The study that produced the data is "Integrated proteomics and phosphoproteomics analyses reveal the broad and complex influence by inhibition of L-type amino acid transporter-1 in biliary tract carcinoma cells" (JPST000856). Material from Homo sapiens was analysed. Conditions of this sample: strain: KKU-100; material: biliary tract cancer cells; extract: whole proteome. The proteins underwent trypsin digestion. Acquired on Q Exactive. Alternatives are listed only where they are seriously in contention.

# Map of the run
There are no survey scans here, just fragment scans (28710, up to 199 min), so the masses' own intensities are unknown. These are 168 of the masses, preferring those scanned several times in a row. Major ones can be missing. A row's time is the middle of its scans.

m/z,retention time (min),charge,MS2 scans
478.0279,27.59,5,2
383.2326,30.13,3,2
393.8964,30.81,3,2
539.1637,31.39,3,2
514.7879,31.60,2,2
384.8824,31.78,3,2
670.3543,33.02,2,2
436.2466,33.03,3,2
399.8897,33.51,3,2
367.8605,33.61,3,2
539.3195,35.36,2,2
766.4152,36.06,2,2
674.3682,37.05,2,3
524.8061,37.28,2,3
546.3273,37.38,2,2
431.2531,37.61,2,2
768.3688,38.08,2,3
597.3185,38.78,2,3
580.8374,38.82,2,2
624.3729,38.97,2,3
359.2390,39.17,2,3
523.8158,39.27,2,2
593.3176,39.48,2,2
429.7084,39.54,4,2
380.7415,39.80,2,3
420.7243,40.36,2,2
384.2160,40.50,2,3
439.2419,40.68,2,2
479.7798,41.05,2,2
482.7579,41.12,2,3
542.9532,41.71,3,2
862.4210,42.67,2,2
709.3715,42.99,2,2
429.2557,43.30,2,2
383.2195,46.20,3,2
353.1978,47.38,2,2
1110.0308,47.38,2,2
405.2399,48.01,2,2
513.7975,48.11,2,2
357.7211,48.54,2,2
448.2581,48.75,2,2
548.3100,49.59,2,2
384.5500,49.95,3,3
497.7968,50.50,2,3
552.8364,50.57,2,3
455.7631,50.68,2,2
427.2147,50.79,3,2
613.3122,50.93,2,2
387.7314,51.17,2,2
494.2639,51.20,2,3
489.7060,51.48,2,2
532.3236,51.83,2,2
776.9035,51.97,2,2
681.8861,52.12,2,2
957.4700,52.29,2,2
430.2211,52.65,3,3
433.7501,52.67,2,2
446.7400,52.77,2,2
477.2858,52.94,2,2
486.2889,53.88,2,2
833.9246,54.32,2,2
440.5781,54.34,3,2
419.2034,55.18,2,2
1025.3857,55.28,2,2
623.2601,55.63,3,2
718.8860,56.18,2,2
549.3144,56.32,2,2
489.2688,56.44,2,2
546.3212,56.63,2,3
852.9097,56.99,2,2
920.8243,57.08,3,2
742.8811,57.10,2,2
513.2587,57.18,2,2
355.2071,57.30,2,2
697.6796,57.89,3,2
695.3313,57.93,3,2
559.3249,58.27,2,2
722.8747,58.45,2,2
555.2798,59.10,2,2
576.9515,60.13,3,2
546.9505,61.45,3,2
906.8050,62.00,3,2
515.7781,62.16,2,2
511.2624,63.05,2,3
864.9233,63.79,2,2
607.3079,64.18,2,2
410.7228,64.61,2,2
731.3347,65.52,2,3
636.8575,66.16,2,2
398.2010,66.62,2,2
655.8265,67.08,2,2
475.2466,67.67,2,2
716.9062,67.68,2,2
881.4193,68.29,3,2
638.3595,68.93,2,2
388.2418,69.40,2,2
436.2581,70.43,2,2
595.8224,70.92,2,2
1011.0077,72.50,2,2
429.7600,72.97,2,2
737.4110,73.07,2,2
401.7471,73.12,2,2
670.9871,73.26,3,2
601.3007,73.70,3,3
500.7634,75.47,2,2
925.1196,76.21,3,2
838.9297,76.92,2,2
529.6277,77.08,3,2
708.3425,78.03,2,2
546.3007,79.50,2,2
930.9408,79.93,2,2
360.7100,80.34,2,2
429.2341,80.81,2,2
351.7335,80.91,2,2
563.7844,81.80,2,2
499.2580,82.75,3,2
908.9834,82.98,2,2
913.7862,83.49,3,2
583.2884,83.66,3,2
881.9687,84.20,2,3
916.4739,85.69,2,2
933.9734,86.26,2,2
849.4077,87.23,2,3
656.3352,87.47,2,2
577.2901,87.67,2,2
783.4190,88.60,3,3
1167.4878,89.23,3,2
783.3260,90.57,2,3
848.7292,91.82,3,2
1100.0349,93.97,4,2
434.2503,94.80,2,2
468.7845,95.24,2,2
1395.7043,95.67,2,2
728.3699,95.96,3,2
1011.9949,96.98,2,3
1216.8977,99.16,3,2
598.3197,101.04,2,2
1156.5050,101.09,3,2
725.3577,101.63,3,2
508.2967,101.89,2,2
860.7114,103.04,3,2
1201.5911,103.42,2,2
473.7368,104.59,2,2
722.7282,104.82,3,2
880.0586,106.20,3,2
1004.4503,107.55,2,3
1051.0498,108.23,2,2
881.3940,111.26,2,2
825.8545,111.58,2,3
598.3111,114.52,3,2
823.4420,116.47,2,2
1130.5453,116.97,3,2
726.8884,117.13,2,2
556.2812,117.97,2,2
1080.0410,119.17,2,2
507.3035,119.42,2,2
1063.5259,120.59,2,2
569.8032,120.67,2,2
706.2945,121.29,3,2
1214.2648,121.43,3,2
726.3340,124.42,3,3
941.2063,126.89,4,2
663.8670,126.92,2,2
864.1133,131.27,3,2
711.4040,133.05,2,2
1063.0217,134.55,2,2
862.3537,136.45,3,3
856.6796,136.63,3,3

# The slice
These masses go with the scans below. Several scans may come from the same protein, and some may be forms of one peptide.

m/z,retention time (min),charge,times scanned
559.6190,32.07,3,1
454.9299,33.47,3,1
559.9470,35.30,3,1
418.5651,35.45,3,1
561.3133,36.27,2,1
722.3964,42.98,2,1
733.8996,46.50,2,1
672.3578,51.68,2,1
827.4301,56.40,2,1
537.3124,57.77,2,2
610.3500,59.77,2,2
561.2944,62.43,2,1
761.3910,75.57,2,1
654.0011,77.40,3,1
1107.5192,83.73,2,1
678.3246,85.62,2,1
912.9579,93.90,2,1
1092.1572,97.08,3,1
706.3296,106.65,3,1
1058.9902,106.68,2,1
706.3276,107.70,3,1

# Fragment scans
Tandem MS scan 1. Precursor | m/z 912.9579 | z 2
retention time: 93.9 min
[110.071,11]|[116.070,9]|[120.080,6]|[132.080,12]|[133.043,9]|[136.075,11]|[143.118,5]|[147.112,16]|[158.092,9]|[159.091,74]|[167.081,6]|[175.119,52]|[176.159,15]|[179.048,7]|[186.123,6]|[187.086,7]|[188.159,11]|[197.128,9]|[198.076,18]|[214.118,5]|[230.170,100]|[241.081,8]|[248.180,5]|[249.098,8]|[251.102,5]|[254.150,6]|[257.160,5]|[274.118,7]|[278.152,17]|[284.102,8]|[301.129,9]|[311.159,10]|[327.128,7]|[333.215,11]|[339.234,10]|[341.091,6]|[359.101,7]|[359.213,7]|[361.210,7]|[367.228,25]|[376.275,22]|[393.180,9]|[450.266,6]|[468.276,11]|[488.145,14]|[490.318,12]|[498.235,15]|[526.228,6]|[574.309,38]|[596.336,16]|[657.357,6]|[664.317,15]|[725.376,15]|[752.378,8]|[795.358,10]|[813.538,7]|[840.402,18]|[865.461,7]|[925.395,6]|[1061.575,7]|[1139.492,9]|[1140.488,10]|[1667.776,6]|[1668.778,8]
Matched peaks:
y1-NH3	158.092
y1	175.119
whole tag	230.170
a1	333.215
b1	361.210
b4	664.317
b5	795.358
b8	1139.492
b8 M+1	1140.488
Candidates, best first:
  [+229.1629]-MSSEMETNIVAVER: 90%
Source protein: Multidrug resistance-associated protein 1 (ABCC1, P33527)

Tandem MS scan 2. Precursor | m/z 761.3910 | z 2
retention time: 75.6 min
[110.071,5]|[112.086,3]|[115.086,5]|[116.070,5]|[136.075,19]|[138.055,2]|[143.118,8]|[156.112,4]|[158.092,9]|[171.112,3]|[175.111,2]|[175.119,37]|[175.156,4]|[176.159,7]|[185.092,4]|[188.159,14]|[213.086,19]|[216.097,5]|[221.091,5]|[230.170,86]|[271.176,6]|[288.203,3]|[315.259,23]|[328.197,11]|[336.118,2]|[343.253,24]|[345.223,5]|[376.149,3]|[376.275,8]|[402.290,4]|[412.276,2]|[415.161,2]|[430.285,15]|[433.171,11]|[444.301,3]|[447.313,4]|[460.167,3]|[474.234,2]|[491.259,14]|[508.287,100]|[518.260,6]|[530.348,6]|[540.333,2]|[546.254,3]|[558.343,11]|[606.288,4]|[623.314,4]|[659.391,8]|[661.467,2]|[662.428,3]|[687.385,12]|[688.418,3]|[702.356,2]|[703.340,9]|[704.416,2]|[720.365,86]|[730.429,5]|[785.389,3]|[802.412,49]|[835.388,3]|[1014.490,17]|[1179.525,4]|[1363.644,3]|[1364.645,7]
Matched peaks:
immonium R-NH3	112.086
immonium Y	136.075
GI-CO internal	143.118
y1-NH3	158.092
GI internal	171.112
y1	175.119
DP-CO internal	185.092
DP internal	213.086
SQ internal	216.097
YG internal	221.091
whole tag	230.170
y2-NH3	271.176
y2	288.203
a1	315.259
y3-NH3	328.197
DYG internal	336.118
b1	343.253
y3	345.223
PDY internal	376.149
a2	402.290
b2-H2O	412.276
b2	430.285
PDYG internal	433.171
SQED internal	460.167
y4-NH3	491.259
y4	508.287
a3	530.348
b3-H2O	540.333
PDYGI internal	546.254
b3	558.343
y5-NH3	606.288
y5	623.314
a4	659.391
b4	687.385
y6-H2O	702.356
y6-NH3	703.340
y6	720.365
b5-NH3	785.389
b5	802.412
y7	835.388
b7	1014.490
y10	1179.525
Candidates, best first:
  [+229.1629]-LSQEDPDYGIR: 99%
Source protein: Catalase (CAT, P04040)

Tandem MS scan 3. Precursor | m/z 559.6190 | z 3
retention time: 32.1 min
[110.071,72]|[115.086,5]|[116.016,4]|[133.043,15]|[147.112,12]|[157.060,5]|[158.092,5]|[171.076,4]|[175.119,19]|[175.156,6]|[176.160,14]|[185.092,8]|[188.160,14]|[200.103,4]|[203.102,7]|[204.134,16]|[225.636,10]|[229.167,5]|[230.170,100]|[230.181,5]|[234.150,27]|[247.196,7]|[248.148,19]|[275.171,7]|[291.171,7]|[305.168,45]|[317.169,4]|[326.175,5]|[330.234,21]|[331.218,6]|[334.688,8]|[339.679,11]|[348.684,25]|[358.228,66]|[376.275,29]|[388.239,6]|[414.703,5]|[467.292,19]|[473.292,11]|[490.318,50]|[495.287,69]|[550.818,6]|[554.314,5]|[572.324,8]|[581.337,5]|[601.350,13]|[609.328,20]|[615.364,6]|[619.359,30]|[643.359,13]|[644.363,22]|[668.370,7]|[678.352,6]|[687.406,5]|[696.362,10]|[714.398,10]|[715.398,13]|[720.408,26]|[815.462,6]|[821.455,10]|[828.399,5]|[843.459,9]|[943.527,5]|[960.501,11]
Matched peaks:
immonium H	110.071
immonium C(cam)	133.043
TT-H2O internal	185.092
TT internal	203.102
whole tag	230.170
b2++	248.148
b3++	305.168
a1	330.234
b4-H2O++	339.679
b4++	348.684
b1	358.228
y1	376.275
a2	467.292
y2-NH3	473.292
y2	490.318
b2	495.287
a3	581.337
y3-H2O	601.350
b3	609.328
y3	619.359
a4	668.370
b4-H2O	678.352
b4	696.362
y4	720.408
y5	821.455
Candidates, best first:
  [+229.1629]-QHNSC[+57.0215]TTENK[+229.1629]: 99%
Source protein: Integrin alpha-1 (ITGA1, P56199)

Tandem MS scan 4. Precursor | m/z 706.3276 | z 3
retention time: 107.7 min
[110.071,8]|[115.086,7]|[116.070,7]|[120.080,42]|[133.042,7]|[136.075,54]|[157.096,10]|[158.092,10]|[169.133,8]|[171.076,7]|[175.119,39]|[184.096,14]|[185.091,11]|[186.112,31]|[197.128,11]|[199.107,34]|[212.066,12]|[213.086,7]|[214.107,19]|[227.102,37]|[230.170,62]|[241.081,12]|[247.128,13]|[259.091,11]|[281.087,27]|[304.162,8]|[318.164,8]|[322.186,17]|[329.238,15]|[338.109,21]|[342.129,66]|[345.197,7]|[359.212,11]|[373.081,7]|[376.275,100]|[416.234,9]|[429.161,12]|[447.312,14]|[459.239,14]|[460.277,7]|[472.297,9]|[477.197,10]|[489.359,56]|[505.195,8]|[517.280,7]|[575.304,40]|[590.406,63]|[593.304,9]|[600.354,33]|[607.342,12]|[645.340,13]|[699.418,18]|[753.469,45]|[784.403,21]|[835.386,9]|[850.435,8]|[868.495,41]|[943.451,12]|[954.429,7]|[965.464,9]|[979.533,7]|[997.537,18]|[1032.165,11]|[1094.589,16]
Matched peaks:
immonium F	120.080
y1-NH3	158.092
y1	175.119
whole tag	230.170
y2	322.186
b1	329.238
b2	460.277
b3	575.304
y5	593.304
b5	835.386
y8	850.435
y9	965.464
Candidates, best first:
  [+229.1629]-VMN[+0.9840]MEESTN[+0.9840]GSLAAEFR: 99%
Source protein: Signal transducer and activator of transcription 1-alpha/beta (STAT1, P42224)

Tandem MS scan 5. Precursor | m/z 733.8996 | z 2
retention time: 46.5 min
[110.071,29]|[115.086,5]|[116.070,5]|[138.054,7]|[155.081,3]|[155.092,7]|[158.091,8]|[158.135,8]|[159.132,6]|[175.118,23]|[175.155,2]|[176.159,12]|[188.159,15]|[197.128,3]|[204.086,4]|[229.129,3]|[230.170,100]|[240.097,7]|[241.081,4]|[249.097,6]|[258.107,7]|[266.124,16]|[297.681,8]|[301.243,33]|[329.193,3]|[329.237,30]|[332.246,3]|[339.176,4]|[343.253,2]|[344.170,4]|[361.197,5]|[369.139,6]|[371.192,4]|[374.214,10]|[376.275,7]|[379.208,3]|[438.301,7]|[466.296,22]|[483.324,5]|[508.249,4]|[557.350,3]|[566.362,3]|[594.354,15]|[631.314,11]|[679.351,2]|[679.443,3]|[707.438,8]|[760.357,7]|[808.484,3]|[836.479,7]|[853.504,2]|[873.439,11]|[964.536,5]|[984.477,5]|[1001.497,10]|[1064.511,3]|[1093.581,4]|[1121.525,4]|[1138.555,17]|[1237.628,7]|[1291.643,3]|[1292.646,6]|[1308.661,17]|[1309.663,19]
Matched peaks:
immonium H	110.071
y1-NH3	158.091
y1	175.118
y2-NH3	229.129
whole tag	230.170
EQ-H2O internal	240.097
EQ internal	258.107
HQ internal	266.124
a1	301.243
b1	329.237
QLE internal	371.192
y3	374.214
HQL internal	379.208
a2	438.301
b2	466.296
HQLE internal	508.249
a3	566.362
b3	594.354
y5	631.314
a4	679.443
b4	707.438
y6	760.357
a5	808.484
b5	836.479
y7	873.439
b6	964.536
y8-NH3	984.477
y8	1001.497
b7	1093.581
y9-NH3	1121.525
y9	1138.555
Candidates, best first:
  [+229.1629]-VHQLEQEQAR: 99%
Source protein: BSD domain-containing protein 1 (BSDC1, Q9NW68)

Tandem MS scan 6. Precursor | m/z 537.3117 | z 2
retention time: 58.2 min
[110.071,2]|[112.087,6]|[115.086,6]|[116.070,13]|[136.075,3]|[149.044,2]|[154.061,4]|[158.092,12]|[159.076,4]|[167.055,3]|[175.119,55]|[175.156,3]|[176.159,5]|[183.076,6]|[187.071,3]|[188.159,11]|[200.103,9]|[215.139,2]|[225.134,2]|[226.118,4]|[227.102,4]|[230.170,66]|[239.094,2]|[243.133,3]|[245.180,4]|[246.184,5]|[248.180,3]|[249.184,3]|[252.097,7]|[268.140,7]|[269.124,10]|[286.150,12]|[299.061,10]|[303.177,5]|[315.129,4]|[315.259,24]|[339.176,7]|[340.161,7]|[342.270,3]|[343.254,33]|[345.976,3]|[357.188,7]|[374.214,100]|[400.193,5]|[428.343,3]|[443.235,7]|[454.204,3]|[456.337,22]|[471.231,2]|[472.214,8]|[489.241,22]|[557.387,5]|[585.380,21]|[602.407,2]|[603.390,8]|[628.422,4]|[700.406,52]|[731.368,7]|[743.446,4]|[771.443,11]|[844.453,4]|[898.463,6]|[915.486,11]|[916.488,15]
Matched peaks:
immonium R-NH3	112.087
y1-NH3	158.092
N[+0.9840]A-CO internal	159.076
y1	175.119
N[+0.9840]A internal	187.071
AQ internal	200.103
LE-CO internal	215.139
whole tag	230.170
LE internal	243.133
y2-NH3	286.150
y2	303.177
N[+0.9840]AQ internal	315.129
a1	315.259
b1	343.254
y3-NH3	357.188
y3	374.214
a2	428.343
b2	456.337
y4-H2O	471.231
y4-NH3	472.214
y4	489.241
a3	557.387
b3	585.380
b4	700.406
y6	731.368
a5	743.446
b5	771.443
Candidates, best first:
  [+229.1629]-ILEN[+0.9840]AQR: 99%
Source protein: Signal transducer and activator of transcription 1-alpha/beta (STAT1, P42224)

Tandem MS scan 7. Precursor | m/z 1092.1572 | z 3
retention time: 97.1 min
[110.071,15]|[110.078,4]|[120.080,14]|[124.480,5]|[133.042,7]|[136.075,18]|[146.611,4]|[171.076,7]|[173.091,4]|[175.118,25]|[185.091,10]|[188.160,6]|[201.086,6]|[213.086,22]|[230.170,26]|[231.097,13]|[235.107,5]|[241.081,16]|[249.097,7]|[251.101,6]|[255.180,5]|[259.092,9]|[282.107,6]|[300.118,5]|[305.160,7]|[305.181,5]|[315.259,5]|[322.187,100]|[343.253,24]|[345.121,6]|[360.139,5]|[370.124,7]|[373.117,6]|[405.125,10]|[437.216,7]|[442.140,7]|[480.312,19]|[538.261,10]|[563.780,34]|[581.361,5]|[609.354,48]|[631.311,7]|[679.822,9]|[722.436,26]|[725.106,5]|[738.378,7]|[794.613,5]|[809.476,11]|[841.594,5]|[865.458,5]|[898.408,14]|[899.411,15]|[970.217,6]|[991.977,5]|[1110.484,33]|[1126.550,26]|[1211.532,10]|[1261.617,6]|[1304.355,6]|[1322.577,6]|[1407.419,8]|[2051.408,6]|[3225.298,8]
Matched peaks:
immonium H	110.071
immonium F	120.080
immonium C(cam)	133.042
immonium Y	136.075
EA-CO internal	173.091
y1	175.118
PD-CO internal	185.091
EA internal	201.086
PD internal	213.086
whole tag	230.170
TE internal	231.097
EE-H2O internal	241.081
YS internal	251.101
EE internal	259.092
y2-NH3	305.160
b3++	305.181
a1	315.259
y2	322.187
b1	343.253
TEE internal	360.139
PDC[+57.0215] internal	373.117
SSDD internal	405.125
y3	437.216
b2	480.312
y4	538.261
b8++	563.780
a3	581.361
b3	609.354
b10-H2O++	679.822
b4	722.436
y6	738.378
b5	809.476
y7	898.408
y7 M+1	899.411
y9	1110.484
b8	1126.550
y10	1211.532
y11-NH3	1322.577
Candidates, best first:
  [+229.1629]-IHELSSDDYSTEEEAQTPDC[+57.0215]SITDFR: 99%
Source protein: Tetratricopeptide repeat protein 17 (TTC17, Q96AE7)

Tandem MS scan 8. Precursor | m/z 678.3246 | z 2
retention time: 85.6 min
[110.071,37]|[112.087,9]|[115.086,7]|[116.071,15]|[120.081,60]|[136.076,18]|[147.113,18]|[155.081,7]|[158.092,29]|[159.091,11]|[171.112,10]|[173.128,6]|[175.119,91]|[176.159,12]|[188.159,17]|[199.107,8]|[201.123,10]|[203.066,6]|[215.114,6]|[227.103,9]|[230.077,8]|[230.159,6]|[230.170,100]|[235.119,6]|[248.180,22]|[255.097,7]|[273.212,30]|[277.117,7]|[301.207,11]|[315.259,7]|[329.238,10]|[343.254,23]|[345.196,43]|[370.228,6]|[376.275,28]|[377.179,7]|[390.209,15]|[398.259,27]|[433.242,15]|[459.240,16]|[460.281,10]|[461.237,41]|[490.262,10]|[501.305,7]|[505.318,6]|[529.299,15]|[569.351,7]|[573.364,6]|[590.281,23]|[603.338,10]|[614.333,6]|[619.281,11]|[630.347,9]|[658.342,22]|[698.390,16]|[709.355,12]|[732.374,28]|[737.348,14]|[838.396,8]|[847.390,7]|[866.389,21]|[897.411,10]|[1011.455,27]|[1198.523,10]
Matched peaks:
immonium R-NH3	112.087
immonium F	120.081
y1-NH3	158.092
y1	175.119
whole tag	230.170
b1	345.196
y3	377.179
b2	459.240
y4	490.262
b3	590.281
a4	709.355
b4	737.348
a5	838.396
b5	866.389
y7	897.411
y8	1011.455
Candidates, best first:
  [+229.1629]-N[+0.9840]NMFEISDR: 99%
Source protein: Structural maintenance of chromosomes protein 4 (SMC4, Q9NTJ3)

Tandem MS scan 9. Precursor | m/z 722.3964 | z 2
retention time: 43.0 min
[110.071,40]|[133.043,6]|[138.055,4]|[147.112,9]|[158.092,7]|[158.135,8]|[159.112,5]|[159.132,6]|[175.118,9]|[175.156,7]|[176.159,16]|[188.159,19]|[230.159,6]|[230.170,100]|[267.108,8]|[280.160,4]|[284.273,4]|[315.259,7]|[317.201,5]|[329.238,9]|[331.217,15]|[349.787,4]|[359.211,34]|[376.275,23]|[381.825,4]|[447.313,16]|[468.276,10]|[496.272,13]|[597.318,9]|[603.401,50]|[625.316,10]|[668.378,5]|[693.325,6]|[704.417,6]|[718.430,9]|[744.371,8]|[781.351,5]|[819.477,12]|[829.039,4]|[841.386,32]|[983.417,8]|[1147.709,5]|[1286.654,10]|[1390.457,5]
Matched peaks:
immonium H	110.071
whole tag	230.170
HE internal	267.108
a1	331.217
b1	359.211
y1	376.275
y2	447.313
a2	468.276
b2	496.272
a3	597.318
y4	603.401
b3	625.316
y5	718.430
y6	819.477
b5	841.386
Candidates, best first:
  [+229.1629]-EHETN[+0.9840]GVAK[+229.1629]: 99%
Source protein: Signal transducer and activator of transcription 1-alpha/beta (STAT1, P42224)

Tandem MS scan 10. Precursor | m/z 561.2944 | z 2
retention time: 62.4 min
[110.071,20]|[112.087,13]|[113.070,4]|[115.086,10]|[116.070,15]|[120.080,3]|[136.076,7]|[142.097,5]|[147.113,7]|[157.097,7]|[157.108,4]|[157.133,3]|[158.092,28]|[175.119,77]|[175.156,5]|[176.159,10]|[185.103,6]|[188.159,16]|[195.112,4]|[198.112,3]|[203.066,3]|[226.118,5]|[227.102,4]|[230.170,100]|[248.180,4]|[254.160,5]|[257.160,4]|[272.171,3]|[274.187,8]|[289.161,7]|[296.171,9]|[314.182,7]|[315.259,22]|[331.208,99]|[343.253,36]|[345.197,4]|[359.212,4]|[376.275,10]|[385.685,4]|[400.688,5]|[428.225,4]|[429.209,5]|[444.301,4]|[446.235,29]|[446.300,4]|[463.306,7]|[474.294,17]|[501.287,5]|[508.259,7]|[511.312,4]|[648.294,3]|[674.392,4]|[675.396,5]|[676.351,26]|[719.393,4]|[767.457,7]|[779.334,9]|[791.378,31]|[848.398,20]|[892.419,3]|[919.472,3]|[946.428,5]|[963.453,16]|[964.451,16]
Matched peaks:
immonium R-NH3	112.087
GV internal	157.097
y1-H2O	157.108
y1-NH3	158.092
y1	175.119
SD internal	203.066
whole tag	230.170
y2-NH3	257.160
y2	274.187
y3-NH3	314.182
a1	315.259
y3	331.208
b1	343.253
y4-H2O	428.225
y4-NH3	429.209
y4	446.235
a2	446.300
b2	474.294
y6	648.294
b4	676.351
y7	779.334
b5	791.378
b6	848.398
Candidates, best first:
  [+229.1629]-LMSDN[+0.9840]GVR: 99%
Source protein: Succinate--CoA ligase [GDP-forming] subunit beta, mitochondrial (SUCLG2, Q96I99)

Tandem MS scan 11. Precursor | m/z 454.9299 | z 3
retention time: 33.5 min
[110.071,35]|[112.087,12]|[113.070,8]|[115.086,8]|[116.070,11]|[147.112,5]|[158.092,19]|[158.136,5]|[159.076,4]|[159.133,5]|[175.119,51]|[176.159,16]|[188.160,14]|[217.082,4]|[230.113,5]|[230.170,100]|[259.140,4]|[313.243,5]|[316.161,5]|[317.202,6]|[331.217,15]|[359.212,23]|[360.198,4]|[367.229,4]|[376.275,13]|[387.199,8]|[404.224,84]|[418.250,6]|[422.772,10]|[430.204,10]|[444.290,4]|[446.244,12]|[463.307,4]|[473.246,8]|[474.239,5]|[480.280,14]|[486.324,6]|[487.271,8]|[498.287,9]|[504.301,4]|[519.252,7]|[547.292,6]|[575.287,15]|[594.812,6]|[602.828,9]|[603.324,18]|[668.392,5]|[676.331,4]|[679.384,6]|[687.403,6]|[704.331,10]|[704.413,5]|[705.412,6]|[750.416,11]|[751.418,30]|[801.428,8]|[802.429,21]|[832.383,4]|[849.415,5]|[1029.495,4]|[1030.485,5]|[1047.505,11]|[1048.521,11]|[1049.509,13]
Matched peaks:
immonium R-NH3	112.087
y1-NH3	158.092
y1	175.119
AGT internal	230.113
whole tag	230.170
y2-NH3	259.140
y3-NH3	316.161
a1	331.217
b1	359.212
y4-NH3	387.199
y4	404.224
b3++	422.772
b4++	480.280
b2	487.271
y5	519.252
Candidates, best first:
  [+229.1629]-EQK[+229.1629]N[+0.9840]AGTR: 99%
Source protein: Signal transducer and activator of transcription 1-alpha/beta (STAT1, P42224)

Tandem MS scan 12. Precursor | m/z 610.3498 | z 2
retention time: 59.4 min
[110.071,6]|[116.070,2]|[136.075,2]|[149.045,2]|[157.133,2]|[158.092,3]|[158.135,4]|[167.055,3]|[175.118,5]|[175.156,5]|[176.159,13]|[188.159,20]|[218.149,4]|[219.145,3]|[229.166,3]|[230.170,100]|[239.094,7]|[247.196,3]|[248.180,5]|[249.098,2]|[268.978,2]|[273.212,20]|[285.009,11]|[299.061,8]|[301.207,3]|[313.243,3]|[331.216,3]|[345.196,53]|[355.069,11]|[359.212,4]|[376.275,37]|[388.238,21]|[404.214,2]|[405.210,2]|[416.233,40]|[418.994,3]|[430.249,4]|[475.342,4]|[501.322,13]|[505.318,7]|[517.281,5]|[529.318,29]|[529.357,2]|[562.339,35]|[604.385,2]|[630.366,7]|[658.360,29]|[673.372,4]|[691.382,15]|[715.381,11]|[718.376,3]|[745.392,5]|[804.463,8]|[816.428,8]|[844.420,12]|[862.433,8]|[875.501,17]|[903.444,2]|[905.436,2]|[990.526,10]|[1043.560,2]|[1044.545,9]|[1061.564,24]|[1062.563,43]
Matched peaks:
whole tag	230.170
b1	345.196
y1	376.275
a2	388.238
b2	416.233
a3	501.322
y2	505.318
b3	529.318
y3	562.339
a4	630.366
b4	658.360
y4-H2O	673.372
y4	691.382
b5	715.381
y5	804.463
a6	816.428
b6	844.420
y6	875.501
Candidates, best first:
  [+229.1629]-DALEGEK[+229.1629]: 99%
Source protein: Structural maintenance of chromosomes protein 4 (SMC4, Q9NTJ3)

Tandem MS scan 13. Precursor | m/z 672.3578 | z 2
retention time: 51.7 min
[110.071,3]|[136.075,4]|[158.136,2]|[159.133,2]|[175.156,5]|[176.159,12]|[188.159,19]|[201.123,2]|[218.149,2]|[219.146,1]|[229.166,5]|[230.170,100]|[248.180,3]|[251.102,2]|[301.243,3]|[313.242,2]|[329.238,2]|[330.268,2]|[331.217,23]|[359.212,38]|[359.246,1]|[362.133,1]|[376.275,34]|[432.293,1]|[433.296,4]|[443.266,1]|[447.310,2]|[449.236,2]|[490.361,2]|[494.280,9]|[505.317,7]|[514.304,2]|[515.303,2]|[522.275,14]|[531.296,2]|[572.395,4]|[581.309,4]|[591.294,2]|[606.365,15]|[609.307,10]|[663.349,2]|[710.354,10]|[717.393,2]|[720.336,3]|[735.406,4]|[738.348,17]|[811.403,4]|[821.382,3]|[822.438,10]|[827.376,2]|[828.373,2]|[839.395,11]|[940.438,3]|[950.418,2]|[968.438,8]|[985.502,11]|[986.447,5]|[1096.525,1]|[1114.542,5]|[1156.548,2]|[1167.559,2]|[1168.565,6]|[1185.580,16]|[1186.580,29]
Matched peaks:
immonium Y	136.075
whole tag	230.170
YS internal	251.102
a1	331.217
b1	359.212
y1-NH3	359.246
y1	376.275
a2	494.280
y2	505.317
b2	522.275
a3	581.309
b3-H2O	591.294
y3	606.365
b3	609.307
precursor-H2O++	663.349
a4	710.354
y4-H2O	717.393
b4-H2O	720.336
y4	735.406
b4	738.348
a5	811.403
b5-H2O	821.382
y5	822.438
b5	839.395
a6	940.438
b6	968.438
y6	985.502
Candidates, best first:
  [+229.1629]-EYSETEK[+229.1629]: 99%
Source protein: Multidrug resistance-associated protein 1 (ABCC1, P33527)

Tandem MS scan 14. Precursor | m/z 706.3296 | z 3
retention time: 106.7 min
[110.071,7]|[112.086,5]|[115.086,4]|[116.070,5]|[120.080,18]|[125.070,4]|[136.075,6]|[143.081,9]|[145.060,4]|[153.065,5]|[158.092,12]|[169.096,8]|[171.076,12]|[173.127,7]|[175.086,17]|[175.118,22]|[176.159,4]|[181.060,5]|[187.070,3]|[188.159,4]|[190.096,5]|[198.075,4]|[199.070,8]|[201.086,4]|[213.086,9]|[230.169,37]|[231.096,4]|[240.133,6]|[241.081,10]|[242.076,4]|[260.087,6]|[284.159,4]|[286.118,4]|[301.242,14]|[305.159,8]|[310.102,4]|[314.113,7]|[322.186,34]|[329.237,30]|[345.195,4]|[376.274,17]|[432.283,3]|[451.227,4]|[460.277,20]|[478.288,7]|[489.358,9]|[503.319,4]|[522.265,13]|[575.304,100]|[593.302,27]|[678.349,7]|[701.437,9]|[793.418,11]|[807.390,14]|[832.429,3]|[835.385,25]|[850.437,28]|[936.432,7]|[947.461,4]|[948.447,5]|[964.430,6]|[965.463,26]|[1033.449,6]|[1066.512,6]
The same precursor as scan 4. The peaks in common include scan 4's b2, b3, b5, y1, y2, y5, y8 and y9.
Matched peaks:
immonium R-NH3	112.086
AA-CO internal	115.086
immonium F	120.080
AA internal	143.081
GS internal	145.060
y1-NH3	158.092
y1	175.118
AE internal	201.086
whole tag	230.169
N[+0.9840]GS-H2O internal	242.076
N[+0.9840]GS internal	260.087
a1	301.242
y2-NH3	305.159
y2	322.186
b1	329.237
a2	432.283
y3	451.227
b2	460.277
y4	522.265
b3	575.304
y5	593.302
y7	793.418
a5	807.390
y8-H2O	832.429
b5	835.385
y8	850.437
a6	936.432
y9-H2O	947.461
y9-NH3	948.447
b6	964.430
y9	965.463
b7-H2O	1033.449
y10	1066.512
Candidates, best first:
  [+229.1629]-VMN[+0.9840]MEESTN[+0.9840]GSLAAEFR: 99%
Source protein: Signal transducer and activator of transcription 1-alpha/beta (STAT1, P42224)

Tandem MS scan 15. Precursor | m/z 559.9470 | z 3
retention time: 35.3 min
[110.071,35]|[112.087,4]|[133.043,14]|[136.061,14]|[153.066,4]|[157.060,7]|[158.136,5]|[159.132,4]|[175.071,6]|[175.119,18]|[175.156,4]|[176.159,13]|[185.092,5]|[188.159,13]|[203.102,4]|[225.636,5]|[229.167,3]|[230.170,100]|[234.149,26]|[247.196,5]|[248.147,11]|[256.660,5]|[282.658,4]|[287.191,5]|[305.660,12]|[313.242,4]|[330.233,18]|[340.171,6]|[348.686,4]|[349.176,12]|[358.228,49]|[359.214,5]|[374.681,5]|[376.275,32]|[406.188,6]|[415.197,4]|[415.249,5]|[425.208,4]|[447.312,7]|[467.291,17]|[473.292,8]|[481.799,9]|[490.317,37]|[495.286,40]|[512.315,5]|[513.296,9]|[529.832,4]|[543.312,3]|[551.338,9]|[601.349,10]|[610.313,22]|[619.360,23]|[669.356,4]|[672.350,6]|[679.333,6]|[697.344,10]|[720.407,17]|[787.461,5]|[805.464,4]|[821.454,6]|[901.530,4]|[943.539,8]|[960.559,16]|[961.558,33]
Relative to scan 3, the neutral mass is about 0.98 Da heavier. Shared peaks include that scan's b1, b2, b2++, y1, y2, y3, y4 and y5. Shifted by that mass, divided by the ion's charge: that scan's b3 to 610.313, b3++ to 305.660, b4 to 697.344, b4++ to 349.176.
Matched peaks:
immonium H	110.071
immonium C(cam)	133.043
TT-H2O internal	185.092
TT internal	203.102
whole tag	230.170
b2++	248.147
b3++	305.660
a1	330.233
b4-H2O++	340.171
b4++	349.176
b1	358.228
y1	376.275
a2	467.291
y2-NH3	473.292
y2	490.317
b2	495.286
y3-H2O	601.349
b3	610.313
y3	619.360
b4-H2O	679.333
b4	697.344
y4	720.407
y5	821.454
Candidates, best first:
  [+229.1629]-QHN[+0.9840]SC[+57.0215]TTENK[+229.1629]: 99%
Source protein: Integrin alpha-1 (ITGA1, P56199)

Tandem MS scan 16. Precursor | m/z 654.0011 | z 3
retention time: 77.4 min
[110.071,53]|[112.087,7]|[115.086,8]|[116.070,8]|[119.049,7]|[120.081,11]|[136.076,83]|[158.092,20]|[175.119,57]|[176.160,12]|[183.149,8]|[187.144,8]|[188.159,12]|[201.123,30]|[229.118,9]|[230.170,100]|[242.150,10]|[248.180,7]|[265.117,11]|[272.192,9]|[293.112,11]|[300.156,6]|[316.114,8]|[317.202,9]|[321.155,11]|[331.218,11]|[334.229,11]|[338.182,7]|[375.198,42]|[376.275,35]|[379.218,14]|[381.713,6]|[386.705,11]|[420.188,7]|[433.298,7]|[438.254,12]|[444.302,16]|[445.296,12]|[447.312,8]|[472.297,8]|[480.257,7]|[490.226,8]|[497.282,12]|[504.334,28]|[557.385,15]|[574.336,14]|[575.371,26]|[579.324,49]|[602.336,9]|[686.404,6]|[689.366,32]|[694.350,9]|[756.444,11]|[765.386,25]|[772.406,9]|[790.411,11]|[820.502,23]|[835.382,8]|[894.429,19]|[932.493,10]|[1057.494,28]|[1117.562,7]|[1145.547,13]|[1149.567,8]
Matched peaks:
immonium R-NH3	112.087
immonium Y	136.076
y1-NH3	158.092
y1	175.119
whole tag	230.170
ADL internal	300.156
EAD internal	316.114
y2-NH3	321.155
y2	338.182
b5-H2O++	386.705
b2	445.296
b3	574.336
y4	579.324
K[+229.1629]ED internal	602.336
b4	689.366
y5	694.350
y6	765.386
b5-H2O	772.406
b5	790.411
y7	894.429
y8	1057.494
Candidates, best first:
  SK[+229.1629]EDTIYEADLQYR: 99%
Source protein: Integrin alpha-1 (ITGA1, P56199)

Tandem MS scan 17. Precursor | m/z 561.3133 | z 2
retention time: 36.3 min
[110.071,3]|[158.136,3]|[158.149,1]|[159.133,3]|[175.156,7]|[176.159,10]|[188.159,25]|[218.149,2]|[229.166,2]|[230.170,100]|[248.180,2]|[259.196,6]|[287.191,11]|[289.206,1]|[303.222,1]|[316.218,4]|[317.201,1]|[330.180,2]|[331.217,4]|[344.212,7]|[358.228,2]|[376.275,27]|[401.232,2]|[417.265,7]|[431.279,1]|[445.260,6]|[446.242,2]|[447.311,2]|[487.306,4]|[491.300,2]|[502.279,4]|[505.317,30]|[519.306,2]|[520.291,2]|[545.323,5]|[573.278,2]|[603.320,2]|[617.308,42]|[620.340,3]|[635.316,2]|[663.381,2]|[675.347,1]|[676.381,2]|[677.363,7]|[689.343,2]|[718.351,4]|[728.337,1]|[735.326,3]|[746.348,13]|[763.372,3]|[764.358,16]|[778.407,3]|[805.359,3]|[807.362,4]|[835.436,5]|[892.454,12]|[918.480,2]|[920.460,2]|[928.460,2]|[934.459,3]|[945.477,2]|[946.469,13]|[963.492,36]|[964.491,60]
Matched peaks:
whole tag	230.170
a1	259.196
b1	287.191
a2	316.218
y4-H2O++	330.180
b2	344.212
y1	376.275
a3	417.265
b3	445.260
y2-H2O	487.306
b4	502.279
y2	505.317
y3-NH3	603.320
b5	617.308
y3	620.340
y4	677.363
a6	718.351
b6-H2O	728.337
b6	746.348
y5	778.407
y6	835.436
Candidates, best first:
  [+229.1629]-GGTGDEK[+229.1629]: 99%
Source protein: Aminoacyl tRNA synthase complex-interacting multifunctional protein 1 (AIMP1, Q12904)

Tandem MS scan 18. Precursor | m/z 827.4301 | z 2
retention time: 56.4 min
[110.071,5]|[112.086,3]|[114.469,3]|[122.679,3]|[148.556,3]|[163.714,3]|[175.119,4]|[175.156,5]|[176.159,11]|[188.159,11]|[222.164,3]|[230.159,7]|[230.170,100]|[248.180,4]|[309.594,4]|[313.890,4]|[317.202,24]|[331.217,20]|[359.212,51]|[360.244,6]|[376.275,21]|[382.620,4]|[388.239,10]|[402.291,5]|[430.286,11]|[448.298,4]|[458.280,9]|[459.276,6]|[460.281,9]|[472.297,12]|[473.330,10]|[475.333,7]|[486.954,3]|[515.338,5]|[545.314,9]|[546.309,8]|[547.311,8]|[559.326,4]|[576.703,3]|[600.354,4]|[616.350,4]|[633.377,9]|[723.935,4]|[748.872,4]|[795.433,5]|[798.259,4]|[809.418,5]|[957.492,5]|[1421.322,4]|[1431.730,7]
Matched peaks: no ion series assigned
Candidates, best first: no peptide assigned

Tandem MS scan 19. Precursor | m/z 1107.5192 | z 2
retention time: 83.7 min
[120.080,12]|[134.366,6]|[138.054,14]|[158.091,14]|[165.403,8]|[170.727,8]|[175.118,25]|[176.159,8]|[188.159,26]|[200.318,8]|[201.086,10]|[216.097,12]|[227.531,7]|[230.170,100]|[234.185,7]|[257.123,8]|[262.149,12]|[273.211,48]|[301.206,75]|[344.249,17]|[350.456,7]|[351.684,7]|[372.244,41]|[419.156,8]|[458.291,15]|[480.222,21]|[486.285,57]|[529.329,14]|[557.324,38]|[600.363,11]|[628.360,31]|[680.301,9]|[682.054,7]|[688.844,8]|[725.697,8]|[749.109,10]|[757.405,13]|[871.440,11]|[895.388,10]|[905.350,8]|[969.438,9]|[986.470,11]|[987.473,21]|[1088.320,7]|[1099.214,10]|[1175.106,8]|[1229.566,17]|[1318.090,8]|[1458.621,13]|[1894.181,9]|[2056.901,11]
Matched peaks:
immonium F	120.080
y1-NH3	158.091
y1	175.118
AE internal	201.086
SQ internal	216.097
whole tag	230.170
ANA internal	257.123
y2	262.149
a1	273.211
b1	301.206
a2	344.249
b2	372.244
AEMS internal	419.156
a3	458.291
y4	480.222
b3	486.285
a4	529.329
b4	557.324
a5	600.363
b5	628.360
y6	680.301
b6	757.405
b7	871.440
y8	895.388
b8-NH3	969.438
b8	986.470
Candidates, best first:
  [+229.1629]-AANAAENDFSVSQAEMSSR: 99%
Source protein: ATP-binding cassette sub-family F member 1 (ABCF1, Q8NE71)

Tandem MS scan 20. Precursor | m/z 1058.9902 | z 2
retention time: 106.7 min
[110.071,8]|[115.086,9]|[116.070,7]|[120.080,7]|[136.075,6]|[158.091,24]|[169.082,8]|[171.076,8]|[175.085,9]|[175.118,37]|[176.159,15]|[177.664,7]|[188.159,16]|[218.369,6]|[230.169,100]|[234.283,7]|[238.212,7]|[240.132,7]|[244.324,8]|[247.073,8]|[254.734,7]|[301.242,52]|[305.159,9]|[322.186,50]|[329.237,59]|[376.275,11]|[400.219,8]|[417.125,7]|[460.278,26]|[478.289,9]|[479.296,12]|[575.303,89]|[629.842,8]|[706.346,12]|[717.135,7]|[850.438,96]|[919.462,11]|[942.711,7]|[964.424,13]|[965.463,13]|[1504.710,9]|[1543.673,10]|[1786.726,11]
The same neutral mass as scan 14, in a different charge state and at about the same time. Recurring here: scan 14's b1, b2, b3, b6, y1, y2, y8 and y9.
Matched peaks:
immonium F	120.080
y1-NH3	158.091
y1	175.118
whole tag	230.169
MN[+0.9840] internal	247.073
a1	301.242
y2-NH3	305.159
y2	322.186
b1	329.237
b2	460.278
b3	575.303
b4	706.346
y8	850.438
b6	964.424
y9	965.463
Candidates, best first:
  [+229.1629]-VMN[+0.9840]MEESTN[+0.9840]GSLAAEFR: 99%
Source protein: Signal transducer and activator of transcription 1-alpha/beta (STAT1, P42224)

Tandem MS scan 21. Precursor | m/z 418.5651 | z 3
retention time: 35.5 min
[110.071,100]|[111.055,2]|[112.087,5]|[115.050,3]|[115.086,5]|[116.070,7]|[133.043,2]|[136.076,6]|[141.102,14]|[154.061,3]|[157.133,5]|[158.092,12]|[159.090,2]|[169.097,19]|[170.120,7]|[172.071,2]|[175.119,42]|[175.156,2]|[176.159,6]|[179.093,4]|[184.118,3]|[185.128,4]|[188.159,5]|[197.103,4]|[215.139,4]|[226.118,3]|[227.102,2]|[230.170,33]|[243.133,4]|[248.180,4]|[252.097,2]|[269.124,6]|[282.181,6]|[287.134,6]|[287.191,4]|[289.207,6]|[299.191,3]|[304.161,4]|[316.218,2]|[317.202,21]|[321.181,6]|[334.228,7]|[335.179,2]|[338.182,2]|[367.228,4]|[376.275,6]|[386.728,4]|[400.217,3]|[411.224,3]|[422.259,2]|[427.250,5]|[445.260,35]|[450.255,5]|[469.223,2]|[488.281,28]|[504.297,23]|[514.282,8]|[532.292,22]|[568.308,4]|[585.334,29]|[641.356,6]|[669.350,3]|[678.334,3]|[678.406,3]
Matched peaks:
immonium H	110.071
immonium R-NH3	112.087
PA-CO internal	141.102
AL-CO internal	157.133
y1-NH3	158.092
PA internal	169.097
y1	175.119
AL internal	185.128
LE-CO internal	215.139
whole tag	230.170
LE internal	243.133
PAL internal	282.181
y2-NH3	287.134
a1	289.207
y2	304.161
b1	317.202
b4++	335.179
y3-NH3	400.217
PALE internal	411.224
b2-H2O	427.250
b2	445.260
y4	488.281
a3	504.297
b3-H2O	514.282
b3	532.292
y5-NH3	568.308
y5	585.334
a4	641.356
b4	669.350
Candidates, best first:
  [+229.1629]-SQSHPALER: 99%
Source protein: Cullin-7 (CUL7, Q14999)

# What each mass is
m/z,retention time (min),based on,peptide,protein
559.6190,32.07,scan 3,[+229.1629]-QHNSC[+57.0215]TTENK[+229.1629],ITGA1
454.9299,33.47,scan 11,[+229.1629]-EQK[+229.1629]N[+0.9840]AGTR,STAT1
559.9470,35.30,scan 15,[+229.1629]-QHN[+0.9840]SC[+57.0215]TTENK[+229.1629],ITGA1
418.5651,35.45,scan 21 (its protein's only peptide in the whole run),[+229.1629]-SQSHPALER,CUL7 (rests on one peptide)
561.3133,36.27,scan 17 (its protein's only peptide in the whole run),[+229.1629]-GGTGDEK[+229.1629],AIMP1 (rests on one peptide)
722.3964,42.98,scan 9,[+229.1629]-EHETN[+0.9840]GVAK[+229.1629],STAT1
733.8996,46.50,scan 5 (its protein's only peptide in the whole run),[+229.1629]-VHQLEQEQAR,BSDC1 (rests on one peptide)
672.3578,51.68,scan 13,[+229.1629]-EYSETEK[+229.1629],ABCC1
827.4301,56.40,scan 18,unassigned,-
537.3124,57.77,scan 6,[+229.1629]-ILEN[+0.9840]AQR,STAT1
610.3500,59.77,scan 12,[+229.1629]-DALEGEK[+229.1629],SMC4
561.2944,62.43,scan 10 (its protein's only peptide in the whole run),[+229.1629]-LMSDN[+0.9840]GVR,SUCLG2 (rests on one peptide)
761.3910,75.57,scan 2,[+229.1629]-LSQEDPDYGIR,CAT
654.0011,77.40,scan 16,SK[+229.1629]EDTIYEADLQYR,ITGA1
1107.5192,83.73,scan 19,[+229.1629]-AANAAENDFSVSQAEMSSR,ABCF1
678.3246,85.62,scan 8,[+229.1629]-N[+0.9840]NMFEISDR,SMC4
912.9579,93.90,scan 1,[+229.1629]-MSSEMETNIVAVER,ABCC1
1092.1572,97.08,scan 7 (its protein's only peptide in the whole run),[+229.1629]-IHELSSDDYSTEEEAQTPDC[+57.0215]SITDFR,TTC17 (rests on one peptide)
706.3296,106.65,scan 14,[+229.1629]-VMN[+0.9840]MEESTN[+0.9840]GSLAAEFR,STAT1
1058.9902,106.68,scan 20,[+229.1629]-VMN[+0.9840]MEESTN[+0.9840]GSLAAEFR,STAT1
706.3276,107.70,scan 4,[+229.1629]-VMN[+0.9840]MEESTN[+0.9840]GSLAAEFR,STAT1

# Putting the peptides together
- Scans 1 and 13: 2 peptides of Multidrug resistance-associated protein 1 (ABCC1, P33527). These scans cover residues 1250-1263 and 1266-1272 of its 1531 residues.
- Scans 3, 15 and 16: 2 peptides of Integrin alpha-1 (ITGA1, P56199). These scans cover residues 554-563 and 710-723 of its 1179 residues.
- Scans 4, 6, 9, 11, 14 and 20: 4 peptides of Signal transducer and activator of transcription 1-alpha/beta (STAT1, P42224). These scans cover residues 115-121, 181-189, 389-405 and 411-418 of its 750 residues.
- Scans 8 and 12: 2 peptides of Structural maintenance of chromosomes protein 4 (SMC4, Q9NTJ3). These scans cover residues 296-302 and 1253-1261 of its 1288 residues.